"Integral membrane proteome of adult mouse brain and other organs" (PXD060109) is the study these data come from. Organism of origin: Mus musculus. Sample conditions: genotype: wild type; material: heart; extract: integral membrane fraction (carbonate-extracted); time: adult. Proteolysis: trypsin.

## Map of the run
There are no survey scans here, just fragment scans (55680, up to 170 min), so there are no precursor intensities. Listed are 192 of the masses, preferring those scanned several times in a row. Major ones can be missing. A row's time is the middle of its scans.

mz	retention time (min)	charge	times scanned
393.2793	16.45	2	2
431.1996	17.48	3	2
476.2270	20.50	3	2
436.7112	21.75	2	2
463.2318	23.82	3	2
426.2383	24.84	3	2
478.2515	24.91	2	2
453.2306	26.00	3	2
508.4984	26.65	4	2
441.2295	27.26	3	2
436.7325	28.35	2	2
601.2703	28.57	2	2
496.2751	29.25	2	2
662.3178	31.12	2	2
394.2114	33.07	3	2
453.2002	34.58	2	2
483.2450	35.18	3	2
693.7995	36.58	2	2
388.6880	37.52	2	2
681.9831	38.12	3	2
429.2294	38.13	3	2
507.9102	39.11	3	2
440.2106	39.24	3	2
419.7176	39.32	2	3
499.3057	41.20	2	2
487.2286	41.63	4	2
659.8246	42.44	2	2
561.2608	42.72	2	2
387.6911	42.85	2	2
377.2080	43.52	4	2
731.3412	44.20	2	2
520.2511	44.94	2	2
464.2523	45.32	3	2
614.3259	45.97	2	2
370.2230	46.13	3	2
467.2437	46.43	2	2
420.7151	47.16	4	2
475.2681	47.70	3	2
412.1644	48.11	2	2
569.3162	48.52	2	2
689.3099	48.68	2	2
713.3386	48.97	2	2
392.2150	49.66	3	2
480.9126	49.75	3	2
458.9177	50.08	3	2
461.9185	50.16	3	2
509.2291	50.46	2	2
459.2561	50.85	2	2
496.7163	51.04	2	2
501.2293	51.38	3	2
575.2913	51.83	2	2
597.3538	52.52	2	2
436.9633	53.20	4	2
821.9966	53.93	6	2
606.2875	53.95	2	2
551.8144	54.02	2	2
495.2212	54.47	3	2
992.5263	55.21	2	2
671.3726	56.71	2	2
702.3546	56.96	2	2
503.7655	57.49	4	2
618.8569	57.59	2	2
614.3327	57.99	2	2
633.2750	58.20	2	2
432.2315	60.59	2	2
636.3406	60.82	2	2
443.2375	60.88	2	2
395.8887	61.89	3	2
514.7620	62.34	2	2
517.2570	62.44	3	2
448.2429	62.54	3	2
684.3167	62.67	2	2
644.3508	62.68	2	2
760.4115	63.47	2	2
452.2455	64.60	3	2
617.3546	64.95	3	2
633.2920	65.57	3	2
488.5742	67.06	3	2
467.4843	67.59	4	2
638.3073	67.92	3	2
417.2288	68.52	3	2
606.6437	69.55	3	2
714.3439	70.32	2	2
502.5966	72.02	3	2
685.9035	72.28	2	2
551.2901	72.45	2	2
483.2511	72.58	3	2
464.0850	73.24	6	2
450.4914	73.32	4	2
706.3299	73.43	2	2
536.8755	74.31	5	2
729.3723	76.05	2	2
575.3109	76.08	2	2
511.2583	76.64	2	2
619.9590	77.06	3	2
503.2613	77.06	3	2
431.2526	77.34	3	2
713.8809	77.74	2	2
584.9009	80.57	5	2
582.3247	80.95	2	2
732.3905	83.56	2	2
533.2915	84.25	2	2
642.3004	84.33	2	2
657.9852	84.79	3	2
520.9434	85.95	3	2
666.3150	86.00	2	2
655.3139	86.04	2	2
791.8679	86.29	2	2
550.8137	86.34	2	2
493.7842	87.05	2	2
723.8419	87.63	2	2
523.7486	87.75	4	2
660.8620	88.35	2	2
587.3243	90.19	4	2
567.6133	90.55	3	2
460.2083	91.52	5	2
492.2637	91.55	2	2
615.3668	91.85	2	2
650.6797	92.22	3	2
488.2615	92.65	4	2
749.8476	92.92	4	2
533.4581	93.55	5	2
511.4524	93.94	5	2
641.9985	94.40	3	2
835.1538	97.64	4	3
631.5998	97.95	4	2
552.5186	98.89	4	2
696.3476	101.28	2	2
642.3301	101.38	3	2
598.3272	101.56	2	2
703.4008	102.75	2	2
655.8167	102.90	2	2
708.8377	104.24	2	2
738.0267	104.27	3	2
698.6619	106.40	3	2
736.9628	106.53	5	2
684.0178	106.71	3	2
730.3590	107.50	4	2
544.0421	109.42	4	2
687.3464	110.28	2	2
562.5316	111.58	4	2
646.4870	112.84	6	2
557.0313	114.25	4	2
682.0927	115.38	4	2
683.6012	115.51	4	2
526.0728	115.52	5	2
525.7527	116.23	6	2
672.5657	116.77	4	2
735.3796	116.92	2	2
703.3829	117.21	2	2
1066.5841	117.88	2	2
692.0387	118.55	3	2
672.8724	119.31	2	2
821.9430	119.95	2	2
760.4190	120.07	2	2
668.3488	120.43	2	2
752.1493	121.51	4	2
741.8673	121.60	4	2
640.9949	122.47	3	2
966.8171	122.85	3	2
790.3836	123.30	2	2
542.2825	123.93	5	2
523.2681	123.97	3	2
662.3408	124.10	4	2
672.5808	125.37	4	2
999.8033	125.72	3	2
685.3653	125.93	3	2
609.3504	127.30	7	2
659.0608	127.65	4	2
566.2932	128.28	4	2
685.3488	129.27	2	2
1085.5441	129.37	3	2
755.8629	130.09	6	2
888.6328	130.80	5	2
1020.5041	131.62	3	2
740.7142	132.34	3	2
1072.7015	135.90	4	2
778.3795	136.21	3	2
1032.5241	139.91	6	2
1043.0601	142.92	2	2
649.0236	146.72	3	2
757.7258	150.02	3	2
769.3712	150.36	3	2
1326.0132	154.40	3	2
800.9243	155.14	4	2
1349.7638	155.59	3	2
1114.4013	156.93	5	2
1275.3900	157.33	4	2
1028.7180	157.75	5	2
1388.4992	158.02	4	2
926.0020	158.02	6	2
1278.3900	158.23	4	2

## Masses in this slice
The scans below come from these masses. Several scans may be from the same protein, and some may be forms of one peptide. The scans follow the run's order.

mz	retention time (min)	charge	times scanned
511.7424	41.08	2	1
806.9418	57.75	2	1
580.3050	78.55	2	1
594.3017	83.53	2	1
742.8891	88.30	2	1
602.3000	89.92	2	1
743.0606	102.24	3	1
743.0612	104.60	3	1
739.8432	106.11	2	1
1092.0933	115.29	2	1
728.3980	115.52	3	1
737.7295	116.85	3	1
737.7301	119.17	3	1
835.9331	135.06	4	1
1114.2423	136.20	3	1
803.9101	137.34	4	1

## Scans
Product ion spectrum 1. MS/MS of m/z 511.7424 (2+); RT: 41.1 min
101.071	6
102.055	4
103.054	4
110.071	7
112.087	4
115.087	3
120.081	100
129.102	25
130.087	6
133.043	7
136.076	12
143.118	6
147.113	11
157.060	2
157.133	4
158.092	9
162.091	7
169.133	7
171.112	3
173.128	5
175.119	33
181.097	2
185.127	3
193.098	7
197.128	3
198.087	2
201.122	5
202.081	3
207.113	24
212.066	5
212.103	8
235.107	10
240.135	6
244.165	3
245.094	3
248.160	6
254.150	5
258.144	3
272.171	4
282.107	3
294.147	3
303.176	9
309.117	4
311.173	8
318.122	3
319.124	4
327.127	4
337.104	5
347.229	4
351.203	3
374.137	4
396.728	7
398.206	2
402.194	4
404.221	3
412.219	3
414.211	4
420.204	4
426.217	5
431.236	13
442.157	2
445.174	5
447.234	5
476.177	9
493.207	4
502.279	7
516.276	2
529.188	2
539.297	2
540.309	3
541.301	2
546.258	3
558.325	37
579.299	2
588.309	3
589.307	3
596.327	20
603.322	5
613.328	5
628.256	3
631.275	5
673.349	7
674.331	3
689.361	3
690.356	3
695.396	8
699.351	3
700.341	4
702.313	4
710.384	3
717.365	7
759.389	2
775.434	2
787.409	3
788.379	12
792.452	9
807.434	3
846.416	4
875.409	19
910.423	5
Proposed peptide: FSDDPNVTK
Posterior probability: 99%
Matched peaks: 147.113 [y1] | 248.160 [y2] | 347.229 [y3] | 558.325 [y5] | 673.349 [y6] | 788.379 [y7] | 875.409 [y8] | 235.107 [b2] | 129.102 [y1-H2O] | 130.087 [y1-NH3] | 540.309 [y5-H2O] | 541.301 [y5-NH3] | 207.113 [a2] | 311.173 [internal PNV] | 327.127 [internal DPN] | 412.219 [internal PNVT] | 442.157 [internal DDPN] | 120.081 [immonium F]

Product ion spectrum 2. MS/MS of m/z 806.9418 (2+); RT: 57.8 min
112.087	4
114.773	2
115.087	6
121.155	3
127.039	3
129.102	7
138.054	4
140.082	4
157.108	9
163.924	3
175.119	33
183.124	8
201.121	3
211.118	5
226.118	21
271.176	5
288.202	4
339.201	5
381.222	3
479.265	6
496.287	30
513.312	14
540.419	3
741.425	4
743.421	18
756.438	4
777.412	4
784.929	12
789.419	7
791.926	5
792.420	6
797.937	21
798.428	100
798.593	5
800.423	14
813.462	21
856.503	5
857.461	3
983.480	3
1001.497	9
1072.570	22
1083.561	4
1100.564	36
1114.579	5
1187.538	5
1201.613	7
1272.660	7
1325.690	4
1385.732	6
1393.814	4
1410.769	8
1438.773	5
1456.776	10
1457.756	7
Proposed peptide: RAIASATEGGSVPQIR
Posterior probability: 99%
Matched peaks: 175.119 [y1] | 288.202 [y2] | 513.312 [y4] | 756.438 [y7] | 813.462 [y8] | 1114.579 [y11] | 1201.613 [y12] | 1272.660 [y13] | 1385.732 [y14] | 1456.776 [y15] | 800.423 [b8] | 857.461 [b9] | 1001.497 [b11] | 1100.564 [b12] | 1325.690 [b14] | 1438.773 [b15] | 157.108 [y1-H2O] | 271.176 [y2-NH3] | 496.287 [y4-NH3] | 211.118 [b2-NH3] | 983.480 [b11-H2O] | 1072.570 [a12] | 1410.769 [a15] | 797.937 [precursor-H2O 2+] | 798.428 [precursor-NH3 2+] | 226.118 [internal PQ] | 339.201 [internal PQI] | 112.087 [immonium R-NH3]

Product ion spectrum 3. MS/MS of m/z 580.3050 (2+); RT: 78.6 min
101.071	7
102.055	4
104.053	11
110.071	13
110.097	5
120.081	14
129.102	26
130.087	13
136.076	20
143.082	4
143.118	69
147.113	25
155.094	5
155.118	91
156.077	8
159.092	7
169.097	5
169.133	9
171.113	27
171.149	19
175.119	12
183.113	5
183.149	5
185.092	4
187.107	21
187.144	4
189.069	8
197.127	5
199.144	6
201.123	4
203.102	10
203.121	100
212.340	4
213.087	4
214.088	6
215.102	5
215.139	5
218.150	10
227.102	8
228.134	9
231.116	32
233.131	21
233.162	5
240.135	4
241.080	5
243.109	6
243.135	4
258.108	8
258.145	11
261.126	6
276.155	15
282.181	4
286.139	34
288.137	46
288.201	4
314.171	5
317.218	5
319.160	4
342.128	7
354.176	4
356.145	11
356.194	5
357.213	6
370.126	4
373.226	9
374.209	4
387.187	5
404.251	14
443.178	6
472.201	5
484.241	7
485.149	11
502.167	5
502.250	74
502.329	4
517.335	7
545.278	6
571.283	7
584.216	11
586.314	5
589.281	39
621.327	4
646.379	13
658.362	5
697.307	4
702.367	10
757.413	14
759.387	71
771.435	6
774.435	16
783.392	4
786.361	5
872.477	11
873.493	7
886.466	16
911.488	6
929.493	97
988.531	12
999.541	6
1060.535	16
Proposed peptide: VMGLGLSPEEK
Posterior probability: 99%
Matched peaks: 147.113 [y1] | 276.155 [y2] | 502.250 [y4] | 589.281 [y5] | 702.367 [y6] | 759.387 [y7] | 872.477 [y8] | 929.493 [y9] | 1060.535 [y10] | 231.116 [b2] | 288.137 [b3] | 658.362 [b7] | 129.102 [y1-H2O] | 130.087 [y1-NH3] | 258.145 [y2-H2O] | 387.187 [y3-H2O] | 484.241 [y4-H2O] | 286.139 [y5-H2O 2+] | 911.488 [y9-H2O] | 203.121 [a2] | 183.113 [internal LS-H2O] | 185.092 [internal SP] | 189.069 [internal MG] | 201.123 [internal LS] | 227.102 [internal PE] | 228.134 [internal GLG] | 356.145 [internal PEE] | 443.178 [internal SPEE] | 102.055 [immonium E] | 104.053 [immonium M]
Further peaks fit a co-eluting peptide: GLDVQEISVAK [z=2] - 171.113 [b2] | 218.150 [y2] | 317.218 [y3] | 404.251 [y4] | 517.335 [y5] | 646.379 [y6] | 774.435 [y7] | 988.531 [y9]

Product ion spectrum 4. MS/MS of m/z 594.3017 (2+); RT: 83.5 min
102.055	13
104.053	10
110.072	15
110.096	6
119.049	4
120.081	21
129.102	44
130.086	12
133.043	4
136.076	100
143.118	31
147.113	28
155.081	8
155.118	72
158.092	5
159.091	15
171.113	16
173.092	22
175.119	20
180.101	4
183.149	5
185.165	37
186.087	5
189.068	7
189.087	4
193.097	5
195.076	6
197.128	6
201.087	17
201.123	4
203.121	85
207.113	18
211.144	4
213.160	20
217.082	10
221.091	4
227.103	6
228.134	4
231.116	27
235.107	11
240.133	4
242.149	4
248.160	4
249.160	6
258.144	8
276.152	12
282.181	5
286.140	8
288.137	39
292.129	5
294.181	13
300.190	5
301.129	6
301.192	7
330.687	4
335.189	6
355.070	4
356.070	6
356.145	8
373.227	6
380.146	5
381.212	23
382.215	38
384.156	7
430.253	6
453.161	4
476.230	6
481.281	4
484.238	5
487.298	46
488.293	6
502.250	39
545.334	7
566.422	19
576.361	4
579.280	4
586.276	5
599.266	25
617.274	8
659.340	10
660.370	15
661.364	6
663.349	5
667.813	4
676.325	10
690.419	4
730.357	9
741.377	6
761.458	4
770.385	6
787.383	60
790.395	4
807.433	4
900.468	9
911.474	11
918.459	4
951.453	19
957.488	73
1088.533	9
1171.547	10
Relative to scan 3, this peptide measures about 27.99 Da heavier. The peaks in common include scan 3's b2, b3, y1, y2 and y4. Shifted by that mass: that scan's y5 to 617.274, y6 to 730.357, y7 to 787.383, y8 to 900.468, y9 to 957.488.
Proposed peptide: VMGLGLS(+27.99)PEEK
Posterior probability: 90%
Matched peaks: 147.113 [y1] | 276.152 [y2] | 502.250 [y4] | 617.274 [y5] | 730.357 [y6] | 787.383 [y7] | 900.468 [y8] | 957.488 [y9] | 1088.533 [y10] | 231.116 [b2] | 288.137 [b3] | 129.102 [y1-H2O] | 130.086 [y1-NH3] | 258.144 [y2-H2O] | 484.238 [y4-H2O] | 599.266 [y5-H2O] | 203.121 [a2] | 228.134 [internal GLG] | 286.140 [internal GLS(+27.99)] | 356.145 [internal PEE] | 102.055 [immonium E] | 104.053 [immonium M]

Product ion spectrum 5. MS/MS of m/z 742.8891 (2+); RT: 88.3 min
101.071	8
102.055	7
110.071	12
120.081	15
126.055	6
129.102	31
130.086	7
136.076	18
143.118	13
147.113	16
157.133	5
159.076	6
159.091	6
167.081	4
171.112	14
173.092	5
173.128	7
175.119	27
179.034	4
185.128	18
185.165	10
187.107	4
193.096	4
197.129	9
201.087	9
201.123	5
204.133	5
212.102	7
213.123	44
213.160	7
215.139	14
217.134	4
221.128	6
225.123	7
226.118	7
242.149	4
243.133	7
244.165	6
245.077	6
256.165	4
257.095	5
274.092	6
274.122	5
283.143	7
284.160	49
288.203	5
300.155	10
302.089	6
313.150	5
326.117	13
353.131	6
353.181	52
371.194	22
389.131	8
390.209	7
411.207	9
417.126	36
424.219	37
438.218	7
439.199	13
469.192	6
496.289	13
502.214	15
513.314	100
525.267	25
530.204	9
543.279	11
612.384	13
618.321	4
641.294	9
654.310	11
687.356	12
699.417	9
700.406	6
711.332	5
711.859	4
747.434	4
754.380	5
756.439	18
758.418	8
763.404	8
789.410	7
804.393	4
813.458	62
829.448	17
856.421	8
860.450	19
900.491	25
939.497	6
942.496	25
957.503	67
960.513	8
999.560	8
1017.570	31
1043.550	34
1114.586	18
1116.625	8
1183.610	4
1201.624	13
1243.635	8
Compared with scan 2, the neutral mass is about 128.11 Da lighter. Shared peaks include that scan's y1, y2, y4, y7, y8, y11 and y12.
Proposed peptide: (+27.99)-AIASATEGGSVPQIR
Posterior probability: 90%
Matched peaks: 175.119 [y1] | 288.203 [y2] | 513.314 [y4] | 612.384 [y5] | 699.417 [y6] | 756.439 [y7] | 813.458 [y8] | 942.496 [y9] | 1043.550 [y10] | 1114.586 [y11] | 1201.624 [y12] | 213.123 [b2] | 284.160 [b3] | 371.194 [b4] | 543.279 [b6] | 496.289 [y4-NH3] | 1183.610 [y12-H2O] | 353.181 [b4-H2O] | 424.219 [b5-H2O] | 525.267 [b6-H2O] | 654.310 [b7-H2O] | 711.332 [b8-H2O] | 185.128 [a2] | 256.165 [a3] | 159.076 [internal AS] | 173.092 [internal AT] | 187.107 [internal SV] | 197.129 [internal VP] | 226.118 [internal PQ] | 242.149 [internal QI] | 101.071 [immonium Q] | 102.055 [immonium E]

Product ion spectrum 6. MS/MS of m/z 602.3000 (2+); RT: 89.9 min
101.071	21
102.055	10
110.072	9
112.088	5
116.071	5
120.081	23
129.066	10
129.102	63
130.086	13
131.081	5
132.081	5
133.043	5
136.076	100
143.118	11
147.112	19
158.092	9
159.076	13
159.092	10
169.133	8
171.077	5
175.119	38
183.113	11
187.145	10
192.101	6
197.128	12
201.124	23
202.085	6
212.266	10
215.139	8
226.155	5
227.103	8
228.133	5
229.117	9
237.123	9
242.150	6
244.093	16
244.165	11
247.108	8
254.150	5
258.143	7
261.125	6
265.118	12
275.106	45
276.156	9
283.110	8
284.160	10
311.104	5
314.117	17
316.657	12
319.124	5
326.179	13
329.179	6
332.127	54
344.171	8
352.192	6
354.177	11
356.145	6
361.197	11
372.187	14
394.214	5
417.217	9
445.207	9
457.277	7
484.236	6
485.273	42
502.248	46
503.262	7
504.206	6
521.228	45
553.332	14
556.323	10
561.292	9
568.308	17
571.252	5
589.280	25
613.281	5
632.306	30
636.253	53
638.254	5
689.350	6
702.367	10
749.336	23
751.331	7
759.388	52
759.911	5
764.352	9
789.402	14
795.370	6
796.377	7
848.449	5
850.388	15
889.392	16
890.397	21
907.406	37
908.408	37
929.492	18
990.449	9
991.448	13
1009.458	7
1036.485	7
Relative to scan 4, the neutral mass is about 16.00 Da heavier. Recurring here: scan 4's y1, y2 and y4.
Proposed peptide: (+27.99)-VM(+15.99)GLGLSPEEK
Posterior probability: 90%
Matched peaks: 147.112 [y1] | 276.156 [y2] | 502.248 [y4] | 589.280 [y5] | 702.367 [y6] | 759.388 [y7] | 929.492 [y9] | 275.106 [b2] | 332.127 [b3] | 445.207 [b4] | 129.102 [y1-H2O] | 130.086 [y1-NH3] | 258.143 [y2-H2O] | 484.236 [y4-H2O] | 314.117 [b3-H2O] | 247.108 [a2] | 417.217 [a4] | 228.133 [internal GLG] | 356.145 [internal PEE] | 102.055 [immonium E]

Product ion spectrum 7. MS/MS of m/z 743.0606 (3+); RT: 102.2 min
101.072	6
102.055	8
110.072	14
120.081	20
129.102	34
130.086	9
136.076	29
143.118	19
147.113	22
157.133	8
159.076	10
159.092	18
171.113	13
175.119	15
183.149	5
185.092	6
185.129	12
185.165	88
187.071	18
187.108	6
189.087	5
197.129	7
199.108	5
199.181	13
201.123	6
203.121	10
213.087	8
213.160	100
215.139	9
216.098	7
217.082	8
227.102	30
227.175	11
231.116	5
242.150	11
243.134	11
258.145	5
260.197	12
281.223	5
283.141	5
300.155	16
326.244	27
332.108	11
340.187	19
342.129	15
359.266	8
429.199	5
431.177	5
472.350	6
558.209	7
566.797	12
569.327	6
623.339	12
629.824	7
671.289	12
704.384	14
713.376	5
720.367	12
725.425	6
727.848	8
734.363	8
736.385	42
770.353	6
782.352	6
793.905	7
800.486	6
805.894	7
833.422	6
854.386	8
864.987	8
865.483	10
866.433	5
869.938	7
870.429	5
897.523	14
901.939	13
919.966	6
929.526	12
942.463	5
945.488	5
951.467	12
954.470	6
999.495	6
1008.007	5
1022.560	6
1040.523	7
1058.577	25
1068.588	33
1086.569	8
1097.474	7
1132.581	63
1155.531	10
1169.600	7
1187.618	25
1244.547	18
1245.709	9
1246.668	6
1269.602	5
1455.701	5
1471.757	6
Proposed peptide: VLIVSEDPELPYM(+15.99)RPPLS(+27.99)K
Posterior probability: 75%
Other contenders: VLIVSEDPELP(+15.99)YMRPPLS(+27.99)K - 5%; anything else - 20%
Matched peaks (first sequence): 147.113 [y1] | 569.327 [y5] | 725.425 [y6] | 1132.581 [y9] | 566.797 [y9 2+] | 623.339 [y10 2+] | 1471.757 [y12] | 736.385 [y12 2+] | 793.905 [y13 2+] | 901.939 [y15 2+] | 951.467 [y16 2+] | 1008.007 [y17 2+] | 213.160 [b2] | 326.244 [b3] | 129.102 [y1-H2O] | 130.086 [y1-NH3] | 1068.588 [y9-CH4SO] | 704.384 [y12-CH4SO 2+] | 942.463 [y16-H2O 2+] | 999.495 [y17-NH3 2+] | 869.938 [b15-NH3 2+] | 185.165 [a2] | 332.108 [internal SED] | 340.187 [internal PEL] | 342.129 [internal EDP] | 431.177 [internal VSED] | 102.055 [immonium E] | 136.076 [immonium Y]

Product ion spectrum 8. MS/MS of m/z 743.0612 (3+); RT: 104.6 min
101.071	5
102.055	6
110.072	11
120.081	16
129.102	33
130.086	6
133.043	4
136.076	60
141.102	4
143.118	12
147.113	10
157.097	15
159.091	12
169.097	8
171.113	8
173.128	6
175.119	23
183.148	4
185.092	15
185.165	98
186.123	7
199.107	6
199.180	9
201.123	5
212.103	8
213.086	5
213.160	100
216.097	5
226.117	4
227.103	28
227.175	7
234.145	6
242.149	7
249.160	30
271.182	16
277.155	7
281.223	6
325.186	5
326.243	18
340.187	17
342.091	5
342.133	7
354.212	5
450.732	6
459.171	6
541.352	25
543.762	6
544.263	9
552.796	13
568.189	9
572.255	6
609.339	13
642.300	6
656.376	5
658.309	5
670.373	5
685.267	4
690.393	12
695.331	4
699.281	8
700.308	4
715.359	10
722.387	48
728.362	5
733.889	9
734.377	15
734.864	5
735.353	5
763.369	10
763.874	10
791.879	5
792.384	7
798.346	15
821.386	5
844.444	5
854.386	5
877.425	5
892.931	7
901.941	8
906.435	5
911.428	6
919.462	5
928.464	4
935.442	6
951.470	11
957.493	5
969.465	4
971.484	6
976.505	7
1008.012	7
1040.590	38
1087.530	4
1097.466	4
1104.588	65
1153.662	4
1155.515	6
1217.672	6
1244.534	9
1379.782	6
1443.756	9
Proposed peptide: VLIVS(+27.99)EDPELPYM(+15.99)RPPLSK
Posterior probability: 30%
Other contenders: anything else - 70%
Matched peaks: 147.113 [y1] | 234.145 [y2] | 1104.588 [y9] | 552.796 [y9 2+] | 1217.672 [y10] | 609.339 [y10 2+] | 1443.756 [y12] | 722.387 [y12 2+] | 901.941 [y15 2+] | 951.470 [y16 2+] | 1008.012 [y17 2+] | 213.160 [b2] | 326.243 [b3] | 129.102 [y1-H2O] | 130.086 [y1-NH3] | 1040.590 [y9-CH4SO] | 892.931 [y15-H2O 2+] | 185.165 [a2] | 340.187 [internal PEL] | 459.171 [internal VS(+27.99)ED] | 102.055 [immonium E] | 136.076 [immonium Y]

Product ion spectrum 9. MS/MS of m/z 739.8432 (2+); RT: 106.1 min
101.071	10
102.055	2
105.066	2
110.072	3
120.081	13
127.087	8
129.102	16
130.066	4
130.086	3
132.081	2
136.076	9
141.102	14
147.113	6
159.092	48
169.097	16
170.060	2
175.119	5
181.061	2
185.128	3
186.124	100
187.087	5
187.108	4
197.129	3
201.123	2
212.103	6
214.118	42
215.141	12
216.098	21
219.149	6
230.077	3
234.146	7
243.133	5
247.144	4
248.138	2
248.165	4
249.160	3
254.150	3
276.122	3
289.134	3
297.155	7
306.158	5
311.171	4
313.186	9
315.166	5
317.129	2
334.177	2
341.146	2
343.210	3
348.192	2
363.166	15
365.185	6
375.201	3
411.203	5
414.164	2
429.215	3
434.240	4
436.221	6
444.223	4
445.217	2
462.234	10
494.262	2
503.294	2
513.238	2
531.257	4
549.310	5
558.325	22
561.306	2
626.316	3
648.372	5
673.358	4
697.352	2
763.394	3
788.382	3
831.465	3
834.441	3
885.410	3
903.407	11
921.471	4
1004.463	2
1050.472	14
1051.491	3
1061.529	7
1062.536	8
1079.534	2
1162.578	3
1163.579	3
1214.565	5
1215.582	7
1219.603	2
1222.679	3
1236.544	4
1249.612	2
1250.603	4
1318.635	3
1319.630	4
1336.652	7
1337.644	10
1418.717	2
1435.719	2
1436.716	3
Relative to scan 1, this peptide measures about 456.20 Da heavier. Shared peaks include that scan's y1, y2, y5, y6 and y7.
Proposed peptide: ELWFS(+27.99)DDPNVTK
Posterior probability: 90%
Matched peaks: 147.113 [y1] | 248.165 [y2] | 558.325 [y5] | 673.358 [y6] | 788.382 [y7] | 903.407 [y8] | 1050.472 [y9] | 1236.544 [y10] | 243.133 [b2] | 429.215 [b3] | 129.102 [y1-H2O] | 130.086 [y1-NH3] | 885.410 [y8-H2O] | 411.203 [b3-H2O] | 102.055 [a1] | 215.141 [a2] | 297.155 [internal NVT-H2O] | 311.171 [internal PNV] | 315.166 [internal NVT] | 120.081 [immonium F] | 159.092 [immonium W]

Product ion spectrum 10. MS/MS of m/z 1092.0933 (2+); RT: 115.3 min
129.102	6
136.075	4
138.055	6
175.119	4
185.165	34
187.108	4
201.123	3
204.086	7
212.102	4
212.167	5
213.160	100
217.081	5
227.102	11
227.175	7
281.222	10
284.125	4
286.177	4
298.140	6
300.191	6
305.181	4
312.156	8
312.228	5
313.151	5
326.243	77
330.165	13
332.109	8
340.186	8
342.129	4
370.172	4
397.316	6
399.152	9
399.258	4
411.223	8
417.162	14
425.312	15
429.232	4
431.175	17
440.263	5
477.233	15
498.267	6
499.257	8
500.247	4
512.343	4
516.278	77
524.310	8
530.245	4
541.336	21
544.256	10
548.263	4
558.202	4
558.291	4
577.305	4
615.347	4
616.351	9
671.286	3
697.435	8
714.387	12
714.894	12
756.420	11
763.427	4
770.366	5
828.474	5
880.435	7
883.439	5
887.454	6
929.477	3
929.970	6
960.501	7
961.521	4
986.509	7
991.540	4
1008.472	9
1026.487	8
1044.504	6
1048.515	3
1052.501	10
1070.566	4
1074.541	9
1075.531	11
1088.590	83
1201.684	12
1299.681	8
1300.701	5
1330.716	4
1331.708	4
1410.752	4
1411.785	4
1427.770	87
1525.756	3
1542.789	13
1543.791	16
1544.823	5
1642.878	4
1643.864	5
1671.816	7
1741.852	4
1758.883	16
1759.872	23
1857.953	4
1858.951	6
Proposed peptide: VLIVSEDPELPYMRPPLSK
Posterior probability: 99%
Matched peaks: 541.336 [y5] | 697.435 [y6] | 828.474 [y7] | 991.540 [y8] | 1088.590 [y9] | 1201.684 [y10] | 1330.716 [y11] | 1427.770 [y12] | 714.387 [y12 2+] | 1542.789 [y13] | 1671.816 [y14] | 1758.883 [y15] | 1857.953 [y16] | 929.477 [y16 2+] | 213.160 [b2] | 326.243 [b3] | 425.312 [b4] | 512.343 [b5] | 756.420 [b7] | 129.102 [y1-H2O] | 524.310 [y5-NH3] | 1070.566 [y9-H2O] | 1410.752 [y12-NH3] | 1525.756 [y13-NH3] | 1741.852 [y15-NH3] | 185.165 [a2] | 397.316 [a4] | 187.108 [internal VS] | 201.123 [internal LS] | 217.081 [internal SE] | 227.102 [internal PE] | 227.175 [internal LI] | 300.191 [internal IVS] | 332.109 [internal SED] | 340.186 [internal PEL] | 342.129 [internal EDP] | 429.232 [internal IVSE] | 431.175 [internal VSED] | 548.263 [internal PYMR] | 136.075 [immonium Y] | 714.894 [y12 2+ iso1] | 1331.708 [y11 iso1] | 1543.791 [y13 iso1] | 1759.872 [y15 iso1] | 1858.951 [y16 iso1]

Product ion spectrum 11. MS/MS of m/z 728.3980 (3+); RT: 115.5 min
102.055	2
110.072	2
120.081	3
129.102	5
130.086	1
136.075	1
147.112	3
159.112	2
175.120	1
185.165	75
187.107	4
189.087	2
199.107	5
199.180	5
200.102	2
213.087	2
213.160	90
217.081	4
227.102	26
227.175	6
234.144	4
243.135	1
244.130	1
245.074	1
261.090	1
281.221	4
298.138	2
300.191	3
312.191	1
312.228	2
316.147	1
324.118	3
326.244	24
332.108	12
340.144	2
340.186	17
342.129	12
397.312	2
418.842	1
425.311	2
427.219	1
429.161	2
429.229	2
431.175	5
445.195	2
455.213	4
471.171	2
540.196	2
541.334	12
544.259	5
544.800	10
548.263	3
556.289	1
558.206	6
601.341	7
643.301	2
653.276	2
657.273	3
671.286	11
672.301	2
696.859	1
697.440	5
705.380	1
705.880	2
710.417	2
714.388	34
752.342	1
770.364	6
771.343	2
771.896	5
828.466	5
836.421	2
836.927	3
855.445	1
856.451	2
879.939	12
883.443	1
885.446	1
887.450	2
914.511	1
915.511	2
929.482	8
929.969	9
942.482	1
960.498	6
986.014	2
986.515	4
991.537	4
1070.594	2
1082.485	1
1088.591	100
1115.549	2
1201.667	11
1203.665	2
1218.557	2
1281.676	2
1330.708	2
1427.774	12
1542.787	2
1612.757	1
Same neutral mass as scan 10, at another charge and at about the same time. Shared peaks include that scan's y8, y9, y10, y11, y12, y12 2+, y13 and y16 2+.
Proposed peptide: VLIVSEDPELPYMRPPLSK
Posterior probability: 99%
Matched peaks: 147.112 [y1] | 234.144 [y2] | 541.334 [y5] | 697.440 [y6] | 991.537 [y8] | 1088.591 [y9] | 544.800 [y9 2+] | 1201.667 [y10] | 601.341 [y10 2+] | 1330.708 [y11] | 1427.774 [y12] | 714.388 [y12 2+] | 1542.787 [y13] | 771.896 [y13 2+] | 836.421 [y14 2+] | 879.939 [y15 2+] | 929.482 [y16 2+] | 986.014 [y17 2+] | 213.160 [b2] | 326.244 [b3] | 425.311 [b4] | 129.102 [y1-H2O] | 130.086 [y1-NH3] | 705.380 [y12-H2O 2+] | 705.880 [y12-NH3 2+] | 185.165 [a2] | 159.112 [internal VS-CO] | 187.107 [internal VS] | 189.087 [internal SE-CO] | 199.107 [internal PE-CO] | 199.180 [internal LI-CO] | 213.087 [internal DP] | 217.081 [internal SE] | 227.102 [internal PE] | 227.175 [internal LI] | 243.135 [internal EL] | 245.074 [internal ED] | 300.191 [internal IVS] | 324.118 [internal EDP-H2O] | 332.108 [internal SED] | 340.186 [internal PEL] | 342.129 [internal EDP] | 429.161 [internal SEDP] | 431.175 [internal VSED] | 455.213 [internal DPEL] | 471.171 [internal EDPE] | 548.263 [internal PYMR] | 102.055 [immonium E] | 136.075 [immonium Y] | 836.927 [y14 2+ iso1] | 986.515 [y17 2+ iso1]

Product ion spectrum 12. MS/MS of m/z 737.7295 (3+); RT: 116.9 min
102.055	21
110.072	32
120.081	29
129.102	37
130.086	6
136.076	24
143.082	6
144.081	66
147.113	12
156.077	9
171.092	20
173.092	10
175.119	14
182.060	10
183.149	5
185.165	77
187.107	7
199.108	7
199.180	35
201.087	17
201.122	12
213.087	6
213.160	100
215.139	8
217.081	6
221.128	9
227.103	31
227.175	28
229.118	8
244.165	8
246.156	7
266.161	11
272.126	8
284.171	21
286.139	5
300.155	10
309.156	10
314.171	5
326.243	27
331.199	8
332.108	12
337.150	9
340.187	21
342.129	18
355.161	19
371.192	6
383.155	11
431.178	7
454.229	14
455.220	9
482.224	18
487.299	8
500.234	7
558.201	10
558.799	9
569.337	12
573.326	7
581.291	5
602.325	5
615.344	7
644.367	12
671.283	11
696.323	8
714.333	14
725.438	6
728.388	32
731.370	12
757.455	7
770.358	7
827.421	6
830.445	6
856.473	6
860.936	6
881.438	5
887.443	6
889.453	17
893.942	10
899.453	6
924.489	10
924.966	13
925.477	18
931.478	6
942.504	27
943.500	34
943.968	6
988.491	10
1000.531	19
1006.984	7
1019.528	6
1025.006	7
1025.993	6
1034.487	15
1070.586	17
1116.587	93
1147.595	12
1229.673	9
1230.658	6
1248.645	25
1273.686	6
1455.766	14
Relative to scan 11, the neutral mass is about 27.99 Da heavier. The peaks in common include that scan's b2, b3 and y1. Shifted by that mass, divided by the ion's charge: that scan's y5 to 569.337, y6 to 725.438, y8 to 1019.528, y9 to 1116.587, y9 2+ to 558.799.
Proposed peptide: VLIVSEDPELPYMRPPLS(+27.99)K
Posterior probability: 85%
Other contenders: anything else - 15%
Matched peaks: 147.113 [y1] | 569.337 [y5] | 725.438 [y6] | 856.473 [y7] | 1019.528 [y8] | 1116.587 [y9] | 558.799 [y9 2+] | 1229.673 [y10] | 615.344 [y10 2+] | 1455.766 [y12] | 728.388 [y12 2+] | 893.942 [y15 2+] | 213.160 [b2] | 326.243 [b3] | 129.102 [y1-H2O] | 130.086 [y1-NH3] | 185.165 [a2] | 332.108 [internal SED] | 340.187 [internal PEL] | 342.129 [internal EDP] | 431.178 [internal VSED] | 102.055 [immonium E] | 136.076 [immonium Y]

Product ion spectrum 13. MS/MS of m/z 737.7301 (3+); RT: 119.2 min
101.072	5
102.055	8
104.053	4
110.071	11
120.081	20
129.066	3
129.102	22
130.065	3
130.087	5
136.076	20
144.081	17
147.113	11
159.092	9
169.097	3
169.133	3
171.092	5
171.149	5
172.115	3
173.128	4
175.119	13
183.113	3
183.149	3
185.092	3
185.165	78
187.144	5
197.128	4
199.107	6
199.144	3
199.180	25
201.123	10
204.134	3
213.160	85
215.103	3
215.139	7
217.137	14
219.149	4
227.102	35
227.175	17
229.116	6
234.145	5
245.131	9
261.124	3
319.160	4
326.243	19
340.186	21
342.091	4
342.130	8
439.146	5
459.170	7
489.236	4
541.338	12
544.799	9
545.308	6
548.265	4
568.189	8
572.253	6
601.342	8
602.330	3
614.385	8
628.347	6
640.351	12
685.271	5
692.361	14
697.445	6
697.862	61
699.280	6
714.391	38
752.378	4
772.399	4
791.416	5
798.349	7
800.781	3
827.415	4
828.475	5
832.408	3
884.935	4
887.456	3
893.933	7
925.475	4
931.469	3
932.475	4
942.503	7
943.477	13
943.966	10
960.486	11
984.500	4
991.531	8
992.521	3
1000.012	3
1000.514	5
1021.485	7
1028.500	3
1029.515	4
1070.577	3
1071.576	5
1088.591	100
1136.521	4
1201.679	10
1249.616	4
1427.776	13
Same precursor as scan 12, but 2 min later. A modification may sit on another residue here, which would move the fragments between the two sites. Recurring here: scan 12's b2, b3, y1 and y15 2+.
Proposed peptide: VLIVS(+27.99)EDPELPYMRPPLSK
Posterior probability: 85%
Other contenders: anything else - 15%
Matched peaks: 147.113 [y1] | 234.145 [y2] | 541.338 [y5] | 828.475 [y7] | 991.531 [y8] | 1088.591 [y9] | 544.799 [y9 2+] | 1201.679 [y10] | 601.342 [y10 2+] | 1427.776 [y12] | 714.391 [y12 2+] | 893.933 [y15 2+] | 943.477 [y16 2+] | 1000.012 [y17 2+] | 213.160 [b2] | 326.243 [b3] | 129.102 [y1-H2O] | 130.087 [y1-NH3] | 1070.577 [y9-H2O] | 1071.576 [y9-NH3] | 884.935 [y15-H2O 2+] | 827.415 [b14-NH3 2+] | 185.165 [a2] | 173.128 [internal LS-CO] | 183.113 [internal LS-H2O] | 199.107 [internal PE-CO] | 199.180 [internal LI-CO] | 201.123 [internal LS] | 215.103 [internal VS(+27.99)] | 227.102 [internal PE] | 227.175 [internal LI] | 261.124 [internal PY] | 340.186 [internal PEL] | 342.130 [internal EDP] | 459.170 [internal VS(+27.99)ED] | 548.265 [internal PYMR] | 102.055 [immonium E] | 104.053 [immonium M] | 136.076 [immonium Y] | 1000.514 [y17 2+ iso1]

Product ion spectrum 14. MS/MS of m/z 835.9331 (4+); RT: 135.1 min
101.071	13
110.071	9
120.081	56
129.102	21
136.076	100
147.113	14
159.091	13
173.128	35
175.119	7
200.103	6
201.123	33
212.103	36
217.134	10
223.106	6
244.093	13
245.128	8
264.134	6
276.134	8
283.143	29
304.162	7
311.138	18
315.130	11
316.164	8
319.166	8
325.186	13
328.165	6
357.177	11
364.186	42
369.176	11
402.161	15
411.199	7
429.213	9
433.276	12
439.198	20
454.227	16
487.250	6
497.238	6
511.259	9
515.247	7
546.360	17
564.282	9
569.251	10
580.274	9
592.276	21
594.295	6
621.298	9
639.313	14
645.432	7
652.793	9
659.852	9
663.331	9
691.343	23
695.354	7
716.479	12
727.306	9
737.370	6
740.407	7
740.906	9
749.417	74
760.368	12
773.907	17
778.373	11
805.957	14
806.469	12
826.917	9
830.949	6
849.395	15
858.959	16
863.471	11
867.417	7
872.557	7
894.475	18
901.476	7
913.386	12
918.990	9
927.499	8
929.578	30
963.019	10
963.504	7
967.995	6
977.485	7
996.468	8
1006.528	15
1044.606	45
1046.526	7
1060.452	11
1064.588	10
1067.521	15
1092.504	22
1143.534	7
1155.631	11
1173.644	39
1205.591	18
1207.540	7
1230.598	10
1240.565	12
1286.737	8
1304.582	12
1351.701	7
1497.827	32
Proposed peptide: SIYFQPPSFYVSAQDLPNIEN(+0.98)GGVAVLTGKK
Posterior probability: 99%
Matched peaks: 147.113 [y1] | 433.276 [y4] | 546.360 [y5] | 645.432 [y6] | 872.557 [y9] | 929.578 [y10] | 1044.606 [y11] | 1173.644 [y12] | 1286.737 [y13] | 1497.827 [y15] | 749.417 [y15 2+] | 805.957 [y16 2+] | 863.471 [y17 2+] | 927.499 [y18 2+] | 963.019 [y19 2+] | 1006.528 [y20 2+] | 1351.701 [y26 2+] | 901.476 [y26 3+] | 201.123 [b2] | 364.186 [b3] | 511.259 [b4] | 639.313 [b5] | 1067.521 [b9] | 129.102 [y1-H2O] | 1155.631 [y12-H2O] | 740.407 [y15-H2O 2+] | 740.906 [y15-NH3 2+] | 918.990 [y18-NH3 2+] | 621.298 [b5-H2O] | 173.128 [a2] | 200.103 [internal AQ] | 212.103 [internal PN] | 244.093 [internal QD] | 276.134 [internal FQ] | 283.143 [internal YF-CO] | 311.138 [internal YF] | 315.130 [internal AQD] | 325.186 [internal LPN] | 357.177 [internal QDL] | 402.161 [internal SAQD] | 429.213 [internal PPSF] | 439.198 [internal YFQ] | 454.227 [internal QDLP] | 497.238 [internal SFYV] | 592.276 [internal PPSFY] | 594.295 [internal PSFYV] | 691.343 [internal PPSFYV] | 101.071 [immonium Q] | 120.081 [immonium F] | 136.076 [immonium Y]

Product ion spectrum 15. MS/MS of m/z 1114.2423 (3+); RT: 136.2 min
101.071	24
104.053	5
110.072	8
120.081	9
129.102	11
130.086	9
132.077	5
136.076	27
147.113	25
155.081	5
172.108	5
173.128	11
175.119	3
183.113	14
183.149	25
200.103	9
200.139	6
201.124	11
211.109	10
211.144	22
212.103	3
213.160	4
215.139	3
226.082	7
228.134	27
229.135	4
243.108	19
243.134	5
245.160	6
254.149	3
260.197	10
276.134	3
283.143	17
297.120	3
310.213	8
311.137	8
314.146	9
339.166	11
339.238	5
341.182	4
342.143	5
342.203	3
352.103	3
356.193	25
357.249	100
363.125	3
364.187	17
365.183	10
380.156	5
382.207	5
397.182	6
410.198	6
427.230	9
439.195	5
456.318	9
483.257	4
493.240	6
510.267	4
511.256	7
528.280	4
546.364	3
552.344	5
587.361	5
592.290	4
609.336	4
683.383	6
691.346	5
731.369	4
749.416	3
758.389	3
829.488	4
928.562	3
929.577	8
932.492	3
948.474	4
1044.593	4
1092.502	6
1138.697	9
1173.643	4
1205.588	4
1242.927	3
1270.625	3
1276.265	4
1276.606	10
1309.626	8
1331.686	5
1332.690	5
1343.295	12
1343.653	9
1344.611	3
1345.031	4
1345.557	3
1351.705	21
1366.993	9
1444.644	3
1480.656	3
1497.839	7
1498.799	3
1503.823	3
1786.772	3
The same neutral mass as scan 14, in a different charge state. Shared peaks include scan 14's b4, y1, y5, y10, y12, y15, y15 2+ and y26 2+.
Proposed peptide: SIYFQPPSFYVSAQDLPNIEN(+0.98)GGVAVLTGKK
Posterior probability: 90%
Matched peaks: 147.113 [y1] | 546.364 [y5] | 929.577 [y10] | 1173.643 [y12] | 1497.839 [y15] | 749.416 [y15 2+] | 1351.705 [y26 2+] | 201.124 [b2] | 364.187 [b3] | 511.256 [b4] | 129.102 [y1-H2O] | 130.086 [y1-NH3] | 183.113 [b2-H2O] | 493.240 [b4-H2O] | 173.128 [a2] | 483.257 [a4] | 228.134 [internal GVA] | 439.195 [internal YFQ] | 691.346 [internal PPSFYV] | 101.071 [immonium Q] | 120.081 [immonium F] | 136.076 [immonium Y]

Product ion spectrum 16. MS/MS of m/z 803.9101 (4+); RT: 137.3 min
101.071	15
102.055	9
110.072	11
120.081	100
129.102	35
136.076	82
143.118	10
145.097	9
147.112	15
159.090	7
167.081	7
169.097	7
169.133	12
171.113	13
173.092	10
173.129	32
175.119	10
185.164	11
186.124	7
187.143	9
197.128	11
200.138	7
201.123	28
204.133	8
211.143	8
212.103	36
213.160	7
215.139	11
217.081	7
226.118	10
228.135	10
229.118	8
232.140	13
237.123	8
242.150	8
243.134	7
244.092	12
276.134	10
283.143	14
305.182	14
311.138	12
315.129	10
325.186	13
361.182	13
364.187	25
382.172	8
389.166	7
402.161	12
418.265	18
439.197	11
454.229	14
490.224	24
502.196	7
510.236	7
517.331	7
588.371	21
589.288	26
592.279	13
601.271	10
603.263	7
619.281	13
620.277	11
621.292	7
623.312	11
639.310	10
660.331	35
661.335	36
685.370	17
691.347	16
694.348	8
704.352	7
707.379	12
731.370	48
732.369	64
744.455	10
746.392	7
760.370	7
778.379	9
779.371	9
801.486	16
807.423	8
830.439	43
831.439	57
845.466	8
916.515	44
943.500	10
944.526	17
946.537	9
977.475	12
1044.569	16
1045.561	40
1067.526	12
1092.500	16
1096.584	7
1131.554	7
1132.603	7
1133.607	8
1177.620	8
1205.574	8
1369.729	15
Compared with scan 14, the neutral mass is about 128.09 Da lighter. The peaks in common include scan 14's b2, b3, b5, b9 and y1. Shifted by that mass: that scan's y4 to 305.182 (y3 here), y5 to 418.265 (y4 here), y6 to 517.331 (y5 here), y9 to 744.455 (y8 here), y10 to 801.486 (y9 here).
Proposed peptide: SIYFQPPSFYVSAQDLPNIEN(+0.98)GGVAVLTGK
Posterior probability: 98%
Matched peaks: 147.112 [y1] | 204.133 [y2] | 305.182 [y3] | 418.265 [y4] | 517.331 [y5] | 588.371 [y6] | 744.455 [y8] | 801.486 [y9] | 916.515 [y10] | 1045.561 [y11] | 1369.729 [y14] | 685.370 [y14 2+] | 201.123 [b2] | 364.187 [b3] | 639.310 [b5] | 1067.526 [b9] | 129.102 [y1-H2O] | 186.124 [y2-H2O] | 621.292 [b5-H2O] | 173.129 [a2] | 228.135 [internal GVA] | 315.129 [internal AQD] | 325.186 [internal LPN] | 402.161 [internal SAQD] | 439.197 [internal YFQ] | 454.229 [internal QDLP] | 592.279 [internal PPSFY] | 691.347 [internal PPSFYV] | 101.071 [immonium Q] | 102.055 [immonium E] | 120.081 [immonium F] | 136.076 [immonium Y]

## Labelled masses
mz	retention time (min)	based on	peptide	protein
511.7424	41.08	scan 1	FSDDPNVTK	Aifm1
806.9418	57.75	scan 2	RAIASATEGGSVPQIR	Aifm1
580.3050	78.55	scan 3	VMGLGLSPEEK	Aifm1
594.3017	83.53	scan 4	VMGLGLS(+27.99)PEEK	Aifm1
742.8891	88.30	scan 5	(+27.99)-AIASATEGGSVPQIR	Aifm1
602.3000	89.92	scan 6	(+27.99)-VM(+15.99)GLGLSPEEK	Aifm1
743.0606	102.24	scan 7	VLIVSEDPELPYM(+15.99)RPPLS(+27.99)K (site uncertain)	Aifm1
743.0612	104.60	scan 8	VLIVS(+27.99)EDPELPYM(+15.99)RPPLSK (only a guess)	Aifm1, if the peptide is right
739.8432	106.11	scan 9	ELWFS(+27.99)DDPNVTK	Aifm1
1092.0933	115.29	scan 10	VLIVSEDPELPYMRPPLSK	Aifm1
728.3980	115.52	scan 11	VLIVSEDPELPYMRPPLSK	Aifm1
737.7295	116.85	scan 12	VLIVSEDPELPYMRPPLS(+27.99)K	Aifm1
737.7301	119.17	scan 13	VLIVS(+27.99)EDPELPYMRPPLSK	Aifm1
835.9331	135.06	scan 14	SIYFQPPSFYVSAQDLPNIEN(+0.98)GGVAVLTGKK	Aifm1
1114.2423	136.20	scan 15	SIYFQPPSFYVSAQDLPNIEN(+0.98)GGVAVLTGKK	Aifm1
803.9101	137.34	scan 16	SIYFQPPSFYVSAQDLPNIEN(+0.98)GGVAVLTGK	Aifm1

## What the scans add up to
- Scans 1, 2, 3, 4, 5, 6, 7, 9, 10, 11, 12, 13, 14, 15 and 16: 8 peptides of Apoptosis-inducing factor 1, mitochondrial (Aifm1, Q9Z0X1). These scans cover residues 98-108, 111-126, 158-188 and 201-231 of its 612 residues. Scan 8 may belong here too.